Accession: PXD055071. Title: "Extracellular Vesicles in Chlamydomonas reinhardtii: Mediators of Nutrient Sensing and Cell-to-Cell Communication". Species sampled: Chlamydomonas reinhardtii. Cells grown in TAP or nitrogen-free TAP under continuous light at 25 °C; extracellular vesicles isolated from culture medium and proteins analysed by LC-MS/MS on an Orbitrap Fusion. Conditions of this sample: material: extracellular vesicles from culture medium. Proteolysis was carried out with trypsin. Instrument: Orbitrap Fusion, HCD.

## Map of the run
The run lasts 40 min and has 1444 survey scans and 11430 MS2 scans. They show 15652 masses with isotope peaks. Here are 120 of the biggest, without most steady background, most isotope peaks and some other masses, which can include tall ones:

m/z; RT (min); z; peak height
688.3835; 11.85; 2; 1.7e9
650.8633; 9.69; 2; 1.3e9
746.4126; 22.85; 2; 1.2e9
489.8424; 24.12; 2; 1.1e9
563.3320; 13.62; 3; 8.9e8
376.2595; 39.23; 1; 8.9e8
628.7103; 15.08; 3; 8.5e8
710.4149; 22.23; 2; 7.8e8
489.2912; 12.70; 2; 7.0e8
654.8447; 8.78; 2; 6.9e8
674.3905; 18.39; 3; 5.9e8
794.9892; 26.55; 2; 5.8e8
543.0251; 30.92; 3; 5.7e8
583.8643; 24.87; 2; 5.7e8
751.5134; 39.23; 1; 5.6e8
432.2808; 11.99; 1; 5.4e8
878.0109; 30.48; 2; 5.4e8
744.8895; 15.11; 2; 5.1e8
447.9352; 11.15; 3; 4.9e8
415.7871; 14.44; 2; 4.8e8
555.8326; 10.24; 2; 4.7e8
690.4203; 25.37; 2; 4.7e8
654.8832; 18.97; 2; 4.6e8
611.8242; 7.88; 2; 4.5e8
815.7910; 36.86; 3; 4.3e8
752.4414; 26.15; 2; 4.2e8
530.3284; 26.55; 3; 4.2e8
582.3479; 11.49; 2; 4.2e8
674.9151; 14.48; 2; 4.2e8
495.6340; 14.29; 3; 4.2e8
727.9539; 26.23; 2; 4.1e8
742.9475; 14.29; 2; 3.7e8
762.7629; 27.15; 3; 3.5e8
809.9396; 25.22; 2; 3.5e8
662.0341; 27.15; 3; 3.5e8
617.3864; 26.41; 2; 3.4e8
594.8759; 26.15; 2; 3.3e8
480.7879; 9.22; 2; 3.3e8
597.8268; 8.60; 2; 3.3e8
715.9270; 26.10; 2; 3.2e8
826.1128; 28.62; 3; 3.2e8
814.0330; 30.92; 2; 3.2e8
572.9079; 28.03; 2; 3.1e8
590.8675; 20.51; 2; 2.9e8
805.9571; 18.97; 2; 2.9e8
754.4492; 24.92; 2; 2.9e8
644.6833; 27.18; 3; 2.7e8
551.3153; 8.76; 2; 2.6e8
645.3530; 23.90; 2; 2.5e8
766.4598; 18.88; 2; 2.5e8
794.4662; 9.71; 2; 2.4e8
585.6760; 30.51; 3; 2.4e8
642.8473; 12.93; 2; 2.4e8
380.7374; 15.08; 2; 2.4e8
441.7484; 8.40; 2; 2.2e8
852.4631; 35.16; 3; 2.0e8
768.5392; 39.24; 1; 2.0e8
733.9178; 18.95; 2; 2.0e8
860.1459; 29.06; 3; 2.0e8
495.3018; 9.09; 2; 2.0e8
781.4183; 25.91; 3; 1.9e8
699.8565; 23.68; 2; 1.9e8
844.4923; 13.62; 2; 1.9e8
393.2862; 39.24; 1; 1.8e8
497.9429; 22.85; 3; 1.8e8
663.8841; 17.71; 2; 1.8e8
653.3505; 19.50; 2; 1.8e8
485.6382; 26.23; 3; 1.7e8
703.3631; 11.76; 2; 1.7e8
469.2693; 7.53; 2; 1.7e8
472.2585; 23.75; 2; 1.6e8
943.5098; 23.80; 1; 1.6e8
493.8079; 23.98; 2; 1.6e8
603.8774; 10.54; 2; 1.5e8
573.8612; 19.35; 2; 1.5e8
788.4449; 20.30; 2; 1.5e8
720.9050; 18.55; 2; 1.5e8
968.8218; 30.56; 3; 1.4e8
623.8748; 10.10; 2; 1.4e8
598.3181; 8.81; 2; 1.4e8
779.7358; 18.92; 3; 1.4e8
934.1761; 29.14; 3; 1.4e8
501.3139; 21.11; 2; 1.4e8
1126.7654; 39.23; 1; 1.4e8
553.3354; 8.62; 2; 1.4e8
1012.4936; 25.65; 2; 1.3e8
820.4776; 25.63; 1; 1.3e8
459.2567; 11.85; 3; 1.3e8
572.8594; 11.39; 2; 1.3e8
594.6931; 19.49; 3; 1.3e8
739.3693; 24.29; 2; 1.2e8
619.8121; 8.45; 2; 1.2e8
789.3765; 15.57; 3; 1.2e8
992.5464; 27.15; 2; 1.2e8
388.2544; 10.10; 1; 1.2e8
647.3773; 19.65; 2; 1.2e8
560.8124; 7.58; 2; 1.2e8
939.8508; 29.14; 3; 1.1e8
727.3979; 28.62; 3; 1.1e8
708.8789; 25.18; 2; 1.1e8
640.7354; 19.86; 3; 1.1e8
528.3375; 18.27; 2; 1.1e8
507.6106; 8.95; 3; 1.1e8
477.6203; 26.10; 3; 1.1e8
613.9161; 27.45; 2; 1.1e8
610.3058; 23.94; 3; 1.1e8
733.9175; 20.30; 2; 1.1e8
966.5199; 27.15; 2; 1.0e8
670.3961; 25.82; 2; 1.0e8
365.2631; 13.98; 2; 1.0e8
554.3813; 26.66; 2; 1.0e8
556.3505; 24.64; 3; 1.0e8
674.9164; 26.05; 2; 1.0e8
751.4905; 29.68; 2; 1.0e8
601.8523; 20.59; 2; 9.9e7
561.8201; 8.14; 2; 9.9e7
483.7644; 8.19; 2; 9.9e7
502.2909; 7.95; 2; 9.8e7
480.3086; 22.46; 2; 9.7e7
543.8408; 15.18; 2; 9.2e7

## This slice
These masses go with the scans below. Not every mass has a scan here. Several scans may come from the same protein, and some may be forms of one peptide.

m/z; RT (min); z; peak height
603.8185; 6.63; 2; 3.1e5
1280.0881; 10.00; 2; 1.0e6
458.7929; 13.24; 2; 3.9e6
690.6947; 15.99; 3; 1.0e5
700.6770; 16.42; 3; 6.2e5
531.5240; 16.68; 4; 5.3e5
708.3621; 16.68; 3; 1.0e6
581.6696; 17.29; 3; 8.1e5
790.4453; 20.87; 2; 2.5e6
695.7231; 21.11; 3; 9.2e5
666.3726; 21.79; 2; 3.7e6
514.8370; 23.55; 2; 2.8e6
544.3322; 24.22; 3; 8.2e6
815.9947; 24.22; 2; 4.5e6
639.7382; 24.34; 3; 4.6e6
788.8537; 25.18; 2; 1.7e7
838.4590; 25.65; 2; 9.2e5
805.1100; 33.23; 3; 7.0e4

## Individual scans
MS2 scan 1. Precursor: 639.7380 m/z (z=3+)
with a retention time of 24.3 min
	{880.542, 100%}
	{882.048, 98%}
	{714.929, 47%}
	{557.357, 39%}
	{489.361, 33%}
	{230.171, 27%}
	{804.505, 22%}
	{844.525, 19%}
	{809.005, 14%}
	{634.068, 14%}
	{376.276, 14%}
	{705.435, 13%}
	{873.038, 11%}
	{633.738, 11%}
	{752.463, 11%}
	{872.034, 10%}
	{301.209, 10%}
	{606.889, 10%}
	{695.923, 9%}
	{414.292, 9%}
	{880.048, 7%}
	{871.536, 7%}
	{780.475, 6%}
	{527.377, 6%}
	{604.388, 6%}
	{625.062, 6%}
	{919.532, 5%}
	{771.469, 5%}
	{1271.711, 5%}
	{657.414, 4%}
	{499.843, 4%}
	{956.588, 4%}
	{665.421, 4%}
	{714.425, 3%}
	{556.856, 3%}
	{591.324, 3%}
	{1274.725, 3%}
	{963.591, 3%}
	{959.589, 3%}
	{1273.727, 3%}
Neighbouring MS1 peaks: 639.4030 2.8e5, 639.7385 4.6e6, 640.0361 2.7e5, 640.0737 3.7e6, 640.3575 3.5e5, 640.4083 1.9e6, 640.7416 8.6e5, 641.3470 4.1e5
Fragment assignments: intact tag = 230.171; b1 = 301.209; y1 = 376.276; b2 = 414.292; y2 = 489.361; b5++ = 499.843; b3 = 527.377; b6++ = 557.357; y3 = 604.388; b7++ = 606.889; precursor-H2O+++ = 633.738; precursor-NH3+++ = 634.068; b8++ = 657.414; y8++ = 695.923; y4 = 705.435; b9++ = 714.929; y9++ = 752.463; b10++ = 771.469; y5 = 804.505; y10++ = 809.005; y6 = 919.532
Likeliest peptide: [+229.1629]-ALINK[+229.1629]DVTDLK[+229.1629] (99%)
Protein: Pherophorin-C3 protein (CHLRE_06g278162v5, Q3HTK4)

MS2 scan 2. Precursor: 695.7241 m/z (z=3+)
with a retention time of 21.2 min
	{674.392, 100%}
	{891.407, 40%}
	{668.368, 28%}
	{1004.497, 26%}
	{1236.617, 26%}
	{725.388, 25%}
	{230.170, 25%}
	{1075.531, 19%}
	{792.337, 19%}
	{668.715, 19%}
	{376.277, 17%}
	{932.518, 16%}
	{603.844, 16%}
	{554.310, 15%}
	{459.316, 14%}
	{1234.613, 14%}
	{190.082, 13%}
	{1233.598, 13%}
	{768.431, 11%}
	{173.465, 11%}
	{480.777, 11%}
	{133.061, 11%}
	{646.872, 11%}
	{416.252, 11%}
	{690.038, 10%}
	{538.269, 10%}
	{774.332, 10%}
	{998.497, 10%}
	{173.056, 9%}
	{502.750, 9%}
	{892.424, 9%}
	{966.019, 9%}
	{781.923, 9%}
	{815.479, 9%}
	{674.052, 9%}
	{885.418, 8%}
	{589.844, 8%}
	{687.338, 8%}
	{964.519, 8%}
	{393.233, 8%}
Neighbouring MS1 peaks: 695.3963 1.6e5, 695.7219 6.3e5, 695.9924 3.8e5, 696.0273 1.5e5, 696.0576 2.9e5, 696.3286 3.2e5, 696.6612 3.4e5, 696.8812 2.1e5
Fragment assignments: intact tag = 230.170; y1 = 376.277; b3++ = 416.252; y2-CH4SO = 459.316; b4++ = 480.777; b5++ = 554.310; b6++ = 603.844; b7++ = 668.368; precursor-CH4SO+++ = 674.392; b8++ = 725.388; b9++ = 781.923
Likeliest peptide: [+229.1629]-EK[+229.1629]DEFVENIM[+15.9949]K[+229.1629] (99%)
Protein: glutamate--tRNA ligase (CHLRE_11g467547v5, A8JF35)

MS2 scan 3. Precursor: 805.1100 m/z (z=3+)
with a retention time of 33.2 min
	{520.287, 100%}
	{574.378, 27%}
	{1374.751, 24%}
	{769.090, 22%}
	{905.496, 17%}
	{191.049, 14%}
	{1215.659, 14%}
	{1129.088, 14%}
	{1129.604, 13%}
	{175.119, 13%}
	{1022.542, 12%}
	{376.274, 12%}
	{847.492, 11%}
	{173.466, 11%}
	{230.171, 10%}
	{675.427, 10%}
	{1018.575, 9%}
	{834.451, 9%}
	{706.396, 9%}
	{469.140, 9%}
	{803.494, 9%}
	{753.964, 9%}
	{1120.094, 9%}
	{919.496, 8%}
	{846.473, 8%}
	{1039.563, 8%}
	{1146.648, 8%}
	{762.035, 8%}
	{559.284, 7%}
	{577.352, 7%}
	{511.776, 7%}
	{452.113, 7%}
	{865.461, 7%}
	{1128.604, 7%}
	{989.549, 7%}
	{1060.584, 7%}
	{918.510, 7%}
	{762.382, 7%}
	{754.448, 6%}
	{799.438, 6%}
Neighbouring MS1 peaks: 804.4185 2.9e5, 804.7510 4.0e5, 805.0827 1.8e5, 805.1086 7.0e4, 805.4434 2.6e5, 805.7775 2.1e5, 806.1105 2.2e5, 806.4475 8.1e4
Fragment assignments: y1 = 175.119; intact tag = 230.171; y9-NH3++ = 511.776; y9++ = 520.287; y5 = 559.284; b3 = 577.352; b4 = 706.396; precursor-NH3+++ = 799.438; b5 = 834.451; b6 = 905.496; b14-NH3++ = 919.496; b7 = 1018.575; y9-NH3 = 1022.542; y9 = 1039.563; b18++ = 1120.094; b8-NH3 = 1129.604; b8 = 1146.648; b10 = 1374.751
Likeliest peptide: [+229.1629]-SFLEQALQLDPINRPSAER (99%)
Protein: Protein kinase domain-containing protein (CHLRE_03g205950v5, A0A2K3DZ05)

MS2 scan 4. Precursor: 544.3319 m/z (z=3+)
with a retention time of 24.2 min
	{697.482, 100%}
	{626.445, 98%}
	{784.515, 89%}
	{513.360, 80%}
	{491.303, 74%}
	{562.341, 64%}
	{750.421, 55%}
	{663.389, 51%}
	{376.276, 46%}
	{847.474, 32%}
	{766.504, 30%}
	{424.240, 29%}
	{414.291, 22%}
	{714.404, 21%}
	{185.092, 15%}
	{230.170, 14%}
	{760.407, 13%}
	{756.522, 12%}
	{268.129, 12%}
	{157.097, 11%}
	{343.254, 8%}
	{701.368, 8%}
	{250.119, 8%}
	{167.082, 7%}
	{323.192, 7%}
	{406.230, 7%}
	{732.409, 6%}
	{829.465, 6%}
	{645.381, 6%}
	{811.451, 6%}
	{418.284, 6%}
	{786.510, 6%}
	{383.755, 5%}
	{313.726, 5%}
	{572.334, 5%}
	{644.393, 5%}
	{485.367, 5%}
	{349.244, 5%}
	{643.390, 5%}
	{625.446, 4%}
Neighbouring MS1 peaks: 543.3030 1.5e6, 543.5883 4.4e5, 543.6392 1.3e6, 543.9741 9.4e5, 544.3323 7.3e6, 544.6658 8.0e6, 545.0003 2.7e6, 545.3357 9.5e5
Fragment assignments: internal SP-CO = 157.097; internal SP-H2O = 167.082; internal SP = 185.092; intact tag = 230.170; y4-H2O++ = 323.192; b1 = 343.254; y1 = 376.276; b2 = 414.291; y6++ = 424.240; a3 = 485.367; y2 = 491.303; b3 = 513.360; y3 = 562.341; b4 = 626.445; y4-H2O = 645.381; y4 = 663.389; b5 = 697.482; y5-H2O = 732.409; y5 = 750.421; a6 = 756.522; b6-H2O = 766.504; b6 = 784.515; y6-H2O = 829.465; y6 = 847.474
Likeliest peptide: [+229.1629]-LAVLASPSTADK[+229.1629] (99%)
Protein: Uncharacterized protein (CHLRE_16g685573v5, A8JBB0)

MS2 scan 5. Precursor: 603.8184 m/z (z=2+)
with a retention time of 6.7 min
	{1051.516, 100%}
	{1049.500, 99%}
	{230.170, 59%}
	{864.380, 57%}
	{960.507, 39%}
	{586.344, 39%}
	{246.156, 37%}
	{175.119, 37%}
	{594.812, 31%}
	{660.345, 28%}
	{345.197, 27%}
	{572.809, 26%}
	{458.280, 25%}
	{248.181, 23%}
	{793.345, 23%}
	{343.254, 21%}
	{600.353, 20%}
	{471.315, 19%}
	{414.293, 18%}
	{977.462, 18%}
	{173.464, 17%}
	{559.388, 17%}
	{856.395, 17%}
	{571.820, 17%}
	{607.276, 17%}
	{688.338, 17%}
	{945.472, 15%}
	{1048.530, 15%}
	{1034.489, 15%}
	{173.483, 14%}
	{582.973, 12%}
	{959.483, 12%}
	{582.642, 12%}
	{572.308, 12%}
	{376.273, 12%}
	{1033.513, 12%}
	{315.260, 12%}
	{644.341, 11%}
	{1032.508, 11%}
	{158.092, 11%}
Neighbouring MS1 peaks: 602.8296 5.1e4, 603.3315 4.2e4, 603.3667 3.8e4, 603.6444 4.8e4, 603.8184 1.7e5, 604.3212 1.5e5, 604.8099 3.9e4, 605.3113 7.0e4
Fragment assignments: y1-NH3 = 158.092; y1 = 175.119; intact tag = 230.170; a1 = 315.260; b1 = 343.254; b2 = 414.293; b3 = 471.315; precursor-H2O++ = 594.812; b4 = 600.353; y7 = 607.276; y9 = 793.345; y10 = 864.380; b9 = 945.472; b10 = 1032.508; b10 13C = 1033.513
Likeliest peptide: [+229.1629]-LAGEGGSGSSR (99%)
Protein: SRCR domain-containing protein (CHLRE_05g240700v5, A0A2K3DT68)

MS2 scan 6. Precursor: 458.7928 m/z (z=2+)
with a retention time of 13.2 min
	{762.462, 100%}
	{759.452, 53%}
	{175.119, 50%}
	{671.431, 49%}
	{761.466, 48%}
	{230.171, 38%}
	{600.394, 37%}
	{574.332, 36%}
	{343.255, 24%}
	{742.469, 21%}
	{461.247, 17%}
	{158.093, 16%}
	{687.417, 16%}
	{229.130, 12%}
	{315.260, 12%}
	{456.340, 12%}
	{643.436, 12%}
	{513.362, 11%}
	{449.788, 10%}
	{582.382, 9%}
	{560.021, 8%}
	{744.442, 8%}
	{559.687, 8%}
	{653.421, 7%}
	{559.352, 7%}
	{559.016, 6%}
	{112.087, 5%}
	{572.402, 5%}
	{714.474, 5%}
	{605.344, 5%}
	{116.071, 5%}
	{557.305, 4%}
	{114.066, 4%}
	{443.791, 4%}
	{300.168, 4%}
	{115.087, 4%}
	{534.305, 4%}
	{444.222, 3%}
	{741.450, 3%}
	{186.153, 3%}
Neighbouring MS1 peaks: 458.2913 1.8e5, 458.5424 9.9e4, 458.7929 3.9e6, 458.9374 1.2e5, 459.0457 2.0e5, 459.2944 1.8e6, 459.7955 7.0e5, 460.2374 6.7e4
Fragment assignments: imm(R-NH3) = 112.087; y1-NH3 = 158.093; y1 = 175.119; y2-NH3 = 229.130; intact tag = 230.171; y3-NH3 = 300.168; a1 = 315.260; b1 = 343.255; y5-NH3 = 444.222; precursor-H2O++ = 449.788; b2 = 456.340; y5 = 461.247; b3 = 513.362; y6-NH3 = 557.305; a4 = 572.402; y6 = 574.332; b4-H2O = 582.382; b4 = 600.394; a5 = 643.436; b5-H2O = 653.421; b5 = 671.431; a6 = 714.474; b6 = 742.469
Likeliest peptide: [+229.1629]-LLGSAAR (90%)
Protein: SRCR domain-containing protein (CHLRE_05g240700v5, A0A2K3DT68)

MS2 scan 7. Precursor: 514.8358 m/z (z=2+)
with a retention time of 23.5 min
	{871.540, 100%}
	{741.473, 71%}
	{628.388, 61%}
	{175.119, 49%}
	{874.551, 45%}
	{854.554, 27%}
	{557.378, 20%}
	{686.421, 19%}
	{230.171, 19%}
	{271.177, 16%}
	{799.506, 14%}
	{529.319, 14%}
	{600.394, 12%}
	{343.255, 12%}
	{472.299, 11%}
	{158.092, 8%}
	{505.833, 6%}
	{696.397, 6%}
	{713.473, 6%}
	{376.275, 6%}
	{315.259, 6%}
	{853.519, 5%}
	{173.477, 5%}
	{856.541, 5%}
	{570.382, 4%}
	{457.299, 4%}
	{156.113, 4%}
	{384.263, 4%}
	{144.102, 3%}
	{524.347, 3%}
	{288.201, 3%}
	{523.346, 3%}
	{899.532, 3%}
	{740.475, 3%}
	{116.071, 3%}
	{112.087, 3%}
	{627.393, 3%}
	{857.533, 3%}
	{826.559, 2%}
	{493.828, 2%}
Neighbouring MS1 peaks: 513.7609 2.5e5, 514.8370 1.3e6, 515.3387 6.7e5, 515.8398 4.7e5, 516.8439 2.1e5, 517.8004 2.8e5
Fragment assignments: imm(R-NH3) = 112.087; y1-NH3 = 158.092; y1 = 175.119; intact tag = 230.171; y2-NH3 = 271.177; y2 = 288.201; a1 = 315.259; b1 = 343.255; y3-NH3 = 384.263; b2 = 472.299; precursor-H2O++ = 505.833; b3 = 529.319; y5 = 557.378; a4 = 600.394; b4 = 628.388; y6 = 686.421; a5 = 713.473; b5 = 741.473; a6 = 826.559; b6 = 854.554
Likeliest peptide: [+229.1629]-LEGVILR (70%) or [+229.1629]-LEGVLLR (20%)
Protein: Chloride channel protein (CHLRE_17g729450v5, A0A2K3CQV9)

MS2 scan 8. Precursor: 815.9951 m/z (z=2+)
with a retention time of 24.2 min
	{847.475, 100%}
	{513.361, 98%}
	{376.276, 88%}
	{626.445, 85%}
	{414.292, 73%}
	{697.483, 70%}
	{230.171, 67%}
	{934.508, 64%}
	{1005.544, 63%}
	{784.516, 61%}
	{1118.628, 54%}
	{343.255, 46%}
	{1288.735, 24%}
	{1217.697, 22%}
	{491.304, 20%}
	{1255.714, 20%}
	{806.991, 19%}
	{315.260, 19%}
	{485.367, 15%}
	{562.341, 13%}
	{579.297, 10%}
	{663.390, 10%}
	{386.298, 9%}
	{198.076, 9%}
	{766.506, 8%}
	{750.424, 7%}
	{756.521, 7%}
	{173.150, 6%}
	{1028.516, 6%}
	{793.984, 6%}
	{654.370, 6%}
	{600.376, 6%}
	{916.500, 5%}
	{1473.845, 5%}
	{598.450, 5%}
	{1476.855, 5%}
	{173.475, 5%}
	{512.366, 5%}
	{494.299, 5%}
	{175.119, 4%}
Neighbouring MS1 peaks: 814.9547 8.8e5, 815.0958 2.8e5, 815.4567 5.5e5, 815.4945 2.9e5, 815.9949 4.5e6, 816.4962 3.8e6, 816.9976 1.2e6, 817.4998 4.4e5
Same neutral mass as scan 4, at another charge and at about the same time. The peaks in common include scan 4's b5, b6, y1, y2, y3, y4, y5 and y6.
Fragment assignments: intact tag = 230.171; a1 = 315.260; b1 = 343.255; y1 = 376.276; a2 = 386.298; b2 = 414.292; a3 = 485.367; y2 = 491.304; b3 = 513.361; y3 = 562.341; a4 = 598.450; b4 = 626.445; y4 = 663.390; b5 = 697.483; y5 = 750.424; a6 = 756.521; b6-H2O = 766.506; b6 = 784.516; precursor-H2O++ = 806.991; y6 = 847.475; y7-H2O = 916.500; y7 = 934.508; y8 = 1005.544; y9 = 1118.628; y10 = 1217.697; b11 = 1255.714; y11 = 1288.735
Likeliest peptide: [+229.1629]-LAVLASPSTADK[+229.1629] (99%)
Protein: Uncharacterized protein (CHLRE_16g685573v5, A8JBB0)

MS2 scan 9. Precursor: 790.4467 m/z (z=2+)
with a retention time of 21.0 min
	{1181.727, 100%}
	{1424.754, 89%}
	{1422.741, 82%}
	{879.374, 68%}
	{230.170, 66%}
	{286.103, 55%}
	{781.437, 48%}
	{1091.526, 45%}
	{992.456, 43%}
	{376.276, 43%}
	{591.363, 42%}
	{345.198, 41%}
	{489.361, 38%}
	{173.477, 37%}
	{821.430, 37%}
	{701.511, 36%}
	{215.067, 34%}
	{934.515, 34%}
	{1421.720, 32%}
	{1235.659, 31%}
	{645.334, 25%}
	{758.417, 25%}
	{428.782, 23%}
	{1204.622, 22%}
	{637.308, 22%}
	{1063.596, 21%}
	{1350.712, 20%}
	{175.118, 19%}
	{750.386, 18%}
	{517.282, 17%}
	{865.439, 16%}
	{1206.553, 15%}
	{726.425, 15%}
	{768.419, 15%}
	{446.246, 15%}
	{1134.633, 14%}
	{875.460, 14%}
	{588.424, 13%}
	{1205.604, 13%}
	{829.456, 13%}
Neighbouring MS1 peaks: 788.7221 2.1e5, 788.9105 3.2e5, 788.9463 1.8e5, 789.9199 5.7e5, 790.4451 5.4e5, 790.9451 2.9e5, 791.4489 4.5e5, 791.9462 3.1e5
Fragment assignments: intact tag = 230.170; b1 = 345.198; y1 = 376.276; b2 = 446.246; y2 = 489.361; b3 = 517.282; y3 = 588.424; y4 = 701.511; precursor-H2O++ = 781.437; b6 = 879.374; b7 = 992.456; y7 = 1063.596; b8 = 1091.526; y8 = 1134.633; b9 = 1204.622
Likeliest peptide: [+229.1629]-DTASC[+57.0215]DLVLK[+229.1629] (99%)
Protein: Bardet-Biedl syndrome 2 protein homolog (CHLRE_06g257250v5, A0A2K3DMF6)

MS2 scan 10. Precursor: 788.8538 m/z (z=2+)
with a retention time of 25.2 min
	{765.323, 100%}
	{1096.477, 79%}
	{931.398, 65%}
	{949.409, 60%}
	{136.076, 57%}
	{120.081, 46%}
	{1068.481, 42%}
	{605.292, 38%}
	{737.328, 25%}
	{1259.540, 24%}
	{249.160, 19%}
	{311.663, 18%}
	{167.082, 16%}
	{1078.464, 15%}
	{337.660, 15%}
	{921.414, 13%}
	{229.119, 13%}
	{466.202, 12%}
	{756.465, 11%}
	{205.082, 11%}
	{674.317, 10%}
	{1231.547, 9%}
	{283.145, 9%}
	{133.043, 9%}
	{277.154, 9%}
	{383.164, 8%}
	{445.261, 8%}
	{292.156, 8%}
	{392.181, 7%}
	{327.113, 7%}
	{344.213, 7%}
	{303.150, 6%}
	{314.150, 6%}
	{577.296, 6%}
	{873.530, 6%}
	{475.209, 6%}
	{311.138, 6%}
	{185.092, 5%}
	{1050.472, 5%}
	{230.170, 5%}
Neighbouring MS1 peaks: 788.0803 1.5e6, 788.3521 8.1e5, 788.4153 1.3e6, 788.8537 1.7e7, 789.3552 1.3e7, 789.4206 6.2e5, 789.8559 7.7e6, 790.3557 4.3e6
Fragment assignments: imm(F) = 120.081; imm(C(cam)) = 133.043; imm(Y) = 136.076; internal PS-H2O = 167.082; internal PS = 185.092; y2 = 205.082; internal LD = 229.119; intact tag = 230.170; internal YL-CO = 249.160; internal YL = 277.154; internal FY-CO = 283.145; internal FY = 311.138; b1 = 344.213; internal YLD = 392.181; b2 = 445.261; a3 = 577.296; b3 = 605.292; a4 = 737.328; b4 = 765.323; a6 = 921.414; b6-H2O = 931.398; b6 = 949.409; a7 = 1068.481; b7-H2O = 1078.464; b7 = 1096.477; a8 = 1231.547; b8 = 1259.540
Likeliest peptide: [+229.1629]-NTC[+57.0215]C[+57.0215]PSFYLDA (99%)
Protein: Pherophorin-C3 protein (CHLRE_06g278162v5, Q3HTK4)

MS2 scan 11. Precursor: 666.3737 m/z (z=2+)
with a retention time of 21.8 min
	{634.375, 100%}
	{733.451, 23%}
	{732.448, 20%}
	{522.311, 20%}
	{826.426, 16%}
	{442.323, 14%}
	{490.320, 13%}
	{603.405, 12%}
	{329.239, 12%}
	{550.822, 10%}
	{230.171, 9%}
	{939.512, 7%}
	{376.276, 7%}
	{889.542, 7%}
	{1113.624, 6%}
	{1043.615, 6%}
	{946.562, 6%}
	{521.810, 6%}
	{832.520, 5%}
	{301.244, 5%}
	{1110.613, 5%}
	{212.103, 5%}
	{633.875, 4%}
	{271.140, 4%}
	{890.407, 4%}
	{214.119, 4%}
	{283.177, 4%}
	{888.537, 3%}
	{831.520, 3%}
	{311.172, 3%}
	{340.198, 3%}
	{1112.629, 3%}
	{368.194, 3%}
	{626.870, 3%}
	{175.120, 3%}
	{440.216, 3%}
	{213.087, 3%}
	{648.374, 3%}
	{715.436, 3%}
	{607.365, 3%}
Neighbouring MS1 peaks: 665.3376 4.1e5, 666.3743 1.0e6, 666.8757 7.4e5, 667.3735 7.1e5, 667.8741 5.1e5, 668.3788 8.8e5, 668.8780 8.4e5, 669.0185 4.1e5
Fragment assignments: y1 = 175.120; intact tag = 230.171; a1 = 301.244; b1 = 329.239; b2 = 442.323; precursor-CH4SO++ = 634.375; y7-CH4SO = 826.426; y7 = 890.407; y8-CH4SO = 939.512
Likeliest peptide: [+229.1629]-VLPPC[+57.0215]ITM[+15.9949]R (40%) or none of these (60%)
Protein: Uncharacterized protein (CHLRE_02g079300v5, A8IAJ1), if the peptide is right

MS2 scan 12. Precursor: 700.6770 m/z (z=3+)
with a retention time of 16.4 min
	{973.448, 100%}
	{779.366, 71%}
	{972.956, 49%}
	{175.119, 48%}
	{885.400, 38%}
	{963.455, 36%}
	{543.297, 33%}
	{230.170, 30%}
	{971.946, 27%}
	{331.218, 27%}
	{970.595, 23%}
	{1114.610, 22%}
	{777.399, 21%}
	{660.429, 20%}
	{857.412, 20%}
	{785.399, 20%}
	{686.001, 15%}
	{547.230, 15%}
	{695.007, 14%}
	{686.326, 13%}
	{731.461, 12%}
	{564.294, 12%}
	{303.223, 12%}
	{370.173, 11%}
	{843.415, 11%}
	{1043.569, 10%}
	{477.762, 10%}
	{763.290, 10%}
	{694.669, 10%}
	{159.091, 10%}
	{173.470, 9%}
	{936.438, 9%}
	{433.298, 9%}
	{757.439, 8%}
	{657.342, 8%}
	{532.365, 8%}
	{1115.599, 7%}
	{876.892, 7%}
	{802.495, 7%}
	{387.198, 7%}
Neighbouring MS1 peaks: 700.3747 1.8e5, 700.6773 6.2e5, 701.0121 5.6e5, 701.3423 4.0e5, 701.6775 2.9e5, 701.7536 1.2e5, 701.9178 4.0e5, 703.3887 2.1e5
Fragment assignments: imm(W) = 159.091; y1 = 175.119; intact tag = 230.170; a1 = 303.223; b1 = 331.218; y3-NH3 = 370.173; y3 = 387.198; b3 = 543.297; y4 = 547.230; b8++ = 564.294; b5 = 657.342; precursor-H2O+++ = 694.669; precursor-NH3+++ = 695.007; b12++ = 777.399; y13++ = 779.366; b6 = 785.399; b13++ = 857.412; y15-NH3++ = 876.892; y15++ = 885.400; b15++ = 963.455; y8 = 973.448
Likeliest peptide: [+229.1629]-TPDGGQWRPLSEC[+57.0215]PDR (99%)
Protein: Uncharacterized protein (CHLRE_02g144100v5, A8J0T3)

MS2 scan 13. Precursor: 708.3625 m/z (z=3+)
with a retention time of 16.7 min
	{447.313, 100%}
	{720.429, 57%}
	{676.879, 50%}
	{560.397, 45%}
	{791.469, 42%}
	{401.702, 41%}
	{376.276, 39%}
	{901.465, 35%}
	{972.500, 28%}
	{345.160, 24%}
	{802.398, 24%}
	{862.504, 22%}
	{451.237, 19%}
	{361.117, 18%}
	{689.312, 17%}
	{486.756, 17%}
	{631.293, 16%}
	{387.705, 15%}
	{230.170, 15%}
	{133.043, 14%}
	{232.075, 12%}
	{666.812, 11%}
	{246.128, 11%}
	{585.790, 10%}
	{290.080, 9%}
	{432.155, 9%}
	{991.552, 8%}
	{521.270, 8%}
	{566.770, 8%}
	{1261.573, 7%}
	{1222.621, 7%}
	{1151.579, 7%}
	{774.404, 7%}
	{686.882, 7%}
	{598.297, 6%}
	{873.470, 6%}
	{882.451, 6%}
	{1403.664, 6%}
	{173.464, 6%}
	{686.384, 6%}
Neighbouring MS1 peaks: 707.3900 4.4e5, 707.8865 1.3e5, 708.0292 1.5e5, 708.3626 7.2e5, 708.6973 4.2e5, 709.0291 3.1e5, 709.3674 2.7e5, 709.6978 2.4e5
Fragment assignments: imm(C(cam)) = 133.043; intact tag = 230.170; internal AC[+57.0215] = 232.075; internal C[+57.0215]E = 290.080; b6++ = 345.160; internal AC[+57.0215]E = 361.117; y1 = 376.276; b7++ = 401.702; internal AC[+57.0215]EA = 432.155; y2 = 447.313; b8++ = 451.237; b9++ = 486.756; y3 = 560.397; b10++ = 566.770; b11++ = 631.293; b12++ = 666.812; b6 = 689.312; y4 = 720.429; a7 = 774.404; y5 = 791.469; b7 = 802.398; y6 = 862.504; a8 = 873.470; b8 = 901.465; b9 = 972.500; y7 = 991.552; y8 = 1151.579; y9 = 1222.621; b11 = 1261.573; b13 = 1403.664
Likeliest peptide: HTHAQNLVAC[+57.0215]EAAC[+57.0215]IAK[+229.1629] (99%)
Protein: Apple domain-containing protein (CHLRE_09g397660v5, A0A2K3DER4)

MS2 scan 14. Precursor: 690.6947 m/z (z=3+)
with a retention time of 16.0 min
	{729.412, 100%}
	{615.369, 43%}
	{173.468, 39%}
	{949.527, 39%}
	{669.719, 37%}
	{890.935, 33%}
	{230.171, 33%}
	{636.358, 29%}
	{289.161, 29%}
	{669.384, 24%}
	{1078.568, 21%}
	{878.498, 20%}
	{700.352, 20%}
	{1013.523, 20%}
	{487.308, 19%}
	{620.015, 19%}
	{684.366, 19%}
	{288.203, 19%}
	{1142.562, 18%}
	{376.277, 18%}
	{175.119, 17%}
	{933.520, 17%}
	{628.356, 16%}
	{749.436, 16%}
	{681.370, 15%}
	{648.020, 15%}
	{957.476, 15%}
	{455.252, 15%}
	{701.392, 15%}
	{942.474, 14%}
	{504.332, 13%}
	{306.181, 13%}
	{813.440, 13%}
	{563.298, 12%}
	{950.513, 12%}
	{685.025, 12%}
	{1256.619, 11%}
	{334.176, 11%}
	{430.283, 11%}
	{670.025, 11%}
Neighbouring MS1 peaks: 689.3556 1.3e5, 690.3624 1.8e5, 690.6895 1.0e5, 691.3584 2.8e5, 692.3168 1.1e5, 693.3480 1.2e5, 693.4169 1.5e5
Fragment assignments: y1 = 175.119; intact tag = 230.171; y2 = 288.203; b2 = 430.283; b3 = 487.308; y4 = 563.298; b4 = 615.369; y5-CH4SO = 636.358; precursor-H2O+++ = 684.366; y5 = 700.352; b5 = 729.412; y6 = 813.440; y7 = 942.474; y8-CH4SO = 949.527; y8 = 1013.523; y9-CH4SO = 1078.568; y9 = 1142.562; b10 = 1256.619
Likeliest peptide: [+229.1629]-SLGQNPTEAELHQM[+15.9949]IR via the M+1 peak (99%)
Protein: EF-hand domain-containing protein (CHLRE_03g178350v5, A0A2K3DXK0)

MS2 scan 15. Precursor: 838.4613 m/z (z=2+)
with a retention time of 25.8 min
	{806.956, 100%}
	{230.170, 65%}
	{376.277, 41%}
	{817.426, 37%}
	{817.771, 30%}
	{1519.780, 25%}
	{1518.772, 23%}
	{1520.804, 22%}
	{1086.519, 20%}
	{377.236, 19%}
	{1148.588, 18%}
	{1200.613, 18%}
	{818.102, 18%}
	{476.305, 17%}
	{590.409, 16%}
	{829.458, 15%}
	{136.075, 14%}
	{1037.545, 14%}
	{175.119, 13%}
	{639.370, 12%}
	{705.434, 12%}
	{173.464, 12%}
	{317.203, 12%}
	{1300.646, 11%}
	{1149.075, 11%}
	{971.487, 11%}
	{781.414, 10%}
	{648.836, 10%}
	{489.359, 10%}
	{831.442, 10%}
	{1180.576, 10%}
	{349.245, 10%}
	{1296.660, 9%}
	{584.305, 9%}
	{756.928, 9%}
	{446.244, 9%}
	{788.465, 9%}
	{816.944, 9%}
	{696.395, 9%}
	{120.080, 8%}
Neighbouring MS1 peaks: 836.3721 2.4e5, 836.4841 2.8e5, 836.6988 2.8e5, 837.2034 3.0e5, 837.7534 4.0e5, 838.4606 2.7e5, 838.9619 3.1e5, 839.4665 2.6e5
Fragment assignments: imm(F) = 120.080; imm(Y) = 136.075; intact tag = 230.170; a1 = 349.245; y1 = 376.277; b1 = 377.236; b2 = 476.305; y2 = 489.359; y3 = 590.409; b3 = 639.370; b4 = 696.395; y4 = 705.434; precursor-H2O++ = 829.458; b6 = 971.487; y7 = 1037.545; b7 = 1086.519; y8 = 1200.613; b9 = 1300.646
Likeliest peptide: [+229.1629]-FVYGGW[+31.9898]DTIK[+229.1629] (90%)
Protein: Apple domain-containing protein (CHLRE_09g397660v5, A0A2K3DER4)

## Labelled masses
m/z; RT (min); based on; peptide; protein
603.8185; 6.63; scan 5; [+229.1629]-LAGEGGSGSSR; SRCR domain-containing protein (A0A2K3DT68)
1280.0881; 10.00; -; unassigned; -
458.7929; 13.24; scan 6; [+229.1629]-LLGSAAR; SRCR domain-containing protein (A0A2K3DT68)
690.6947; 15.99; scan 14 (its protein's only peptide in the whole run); [+229.1629]-SLGQNPTEAELHQM[+15.9949]IR via the M+1 peak; EF-hand domain-containing protein (A0A2K3DXK0) (rests on one peptide)
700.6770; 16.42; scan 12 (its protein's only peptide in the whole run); [+229.1629]-TPDGGQWRPLSEC[+57.0215]PDR; Uncharacterized protein (A8J0T3) (rests on one peptide)
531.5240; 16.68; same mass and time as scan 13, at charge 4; HTHAQNLVAC[+57.0215]EAAC[+57.0215]IAK[+229.1629]; Apple domain-containing protein (A0A2K3DER4)
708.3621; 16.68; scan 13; HTHAQNLVAC[+57.0215]EAAC[+57.0215]IAK[+229.1629]; Apple domain-containing protein (A0A2K3DER4)
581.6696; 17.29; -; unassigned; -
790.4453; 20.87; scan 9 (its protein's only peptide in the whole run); [+229.1629]-DTASC[+57.0215]DLVLK[+229.1629]; Bardet-Biedl syndrome 2 protein homolog (A0A2K3DMF6) (rests on one peptide)
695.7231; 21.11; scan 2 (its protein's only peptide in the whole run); [+229.1629]-EK[+229.1629]DEFVENIM[+15.9949]K[+229.1629]; glutamate--tRNA ligase (A8JF35) (rests on one peptide)
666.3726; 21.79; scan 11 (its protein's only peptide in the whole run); [+229.1629]-VLPPC[+57.0215]ITM[+15.9949]R (only a guess); Uncharacterized protein (A8IAJ1), if the peptide is right (rests on one peptide)
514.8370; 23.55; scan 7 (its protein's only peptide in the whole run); [+229.1629]-LEGVILR (I or L uncertain); Chloride channel protein (A0A2K3CQV9) (rests on one peptide)
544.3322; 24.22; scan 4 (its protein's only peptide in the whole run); [+229.1629]-LAVLASPSTADK[+229.1629]; Uncharacterized protein (A8JBB0) (rests on one peptide)
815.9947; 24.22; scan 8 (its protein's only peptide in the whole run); [+229.1629]-LAVLASPSTADK[+229.1629]; Uncharacterized protein (A8JBB0) (rests on one peptide)
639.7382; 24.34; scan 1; [+229.1629]-ALINK[+229.1629]DVTDLK[+229.1629]; Pherophorin-C3 protein (Q3HTK4)
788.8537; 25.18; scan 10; [+229.1629]-NTC[+57.0215]C[+57.0215]PSFYLDA; Pherophorin-C3 protein (Q3HTK4)
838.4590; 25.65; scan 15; [+229.1629]-FVYGGW[+31.9898]DTIK[+229.1629]; Apple domain-containing protein (A0A2K3DER4)
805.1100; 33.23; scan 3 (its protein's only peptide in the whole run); [+229.1629]-SFLEQALQLDPINRPSAER; Protein kinase domain-containing protein (A0A2K3DZ05) (rests on one peptide)

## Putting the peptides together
- Scans 1 and 10: 2 peptides of Pherophorin-C3 protein (CHLRE_06g278162v5, Q3HTK4). These scans cover residues 116-126 and 433-443 of its 443 residues.
- Scans 5 and 6: 2 peptides of SRCR domain-containing protein (CHLRE_05g240700v5, A0A2K3DT68). These scans cover residues 1138-1144 and 1455-1465 of its 1803 residues.
- Scans 13 and 15: 2 peptides of Apple domain-containing protein (CHLRE_09g397660v5, A0A2K3DER4). These scans cover residues 223-239 and 262-271 of its 295 residues.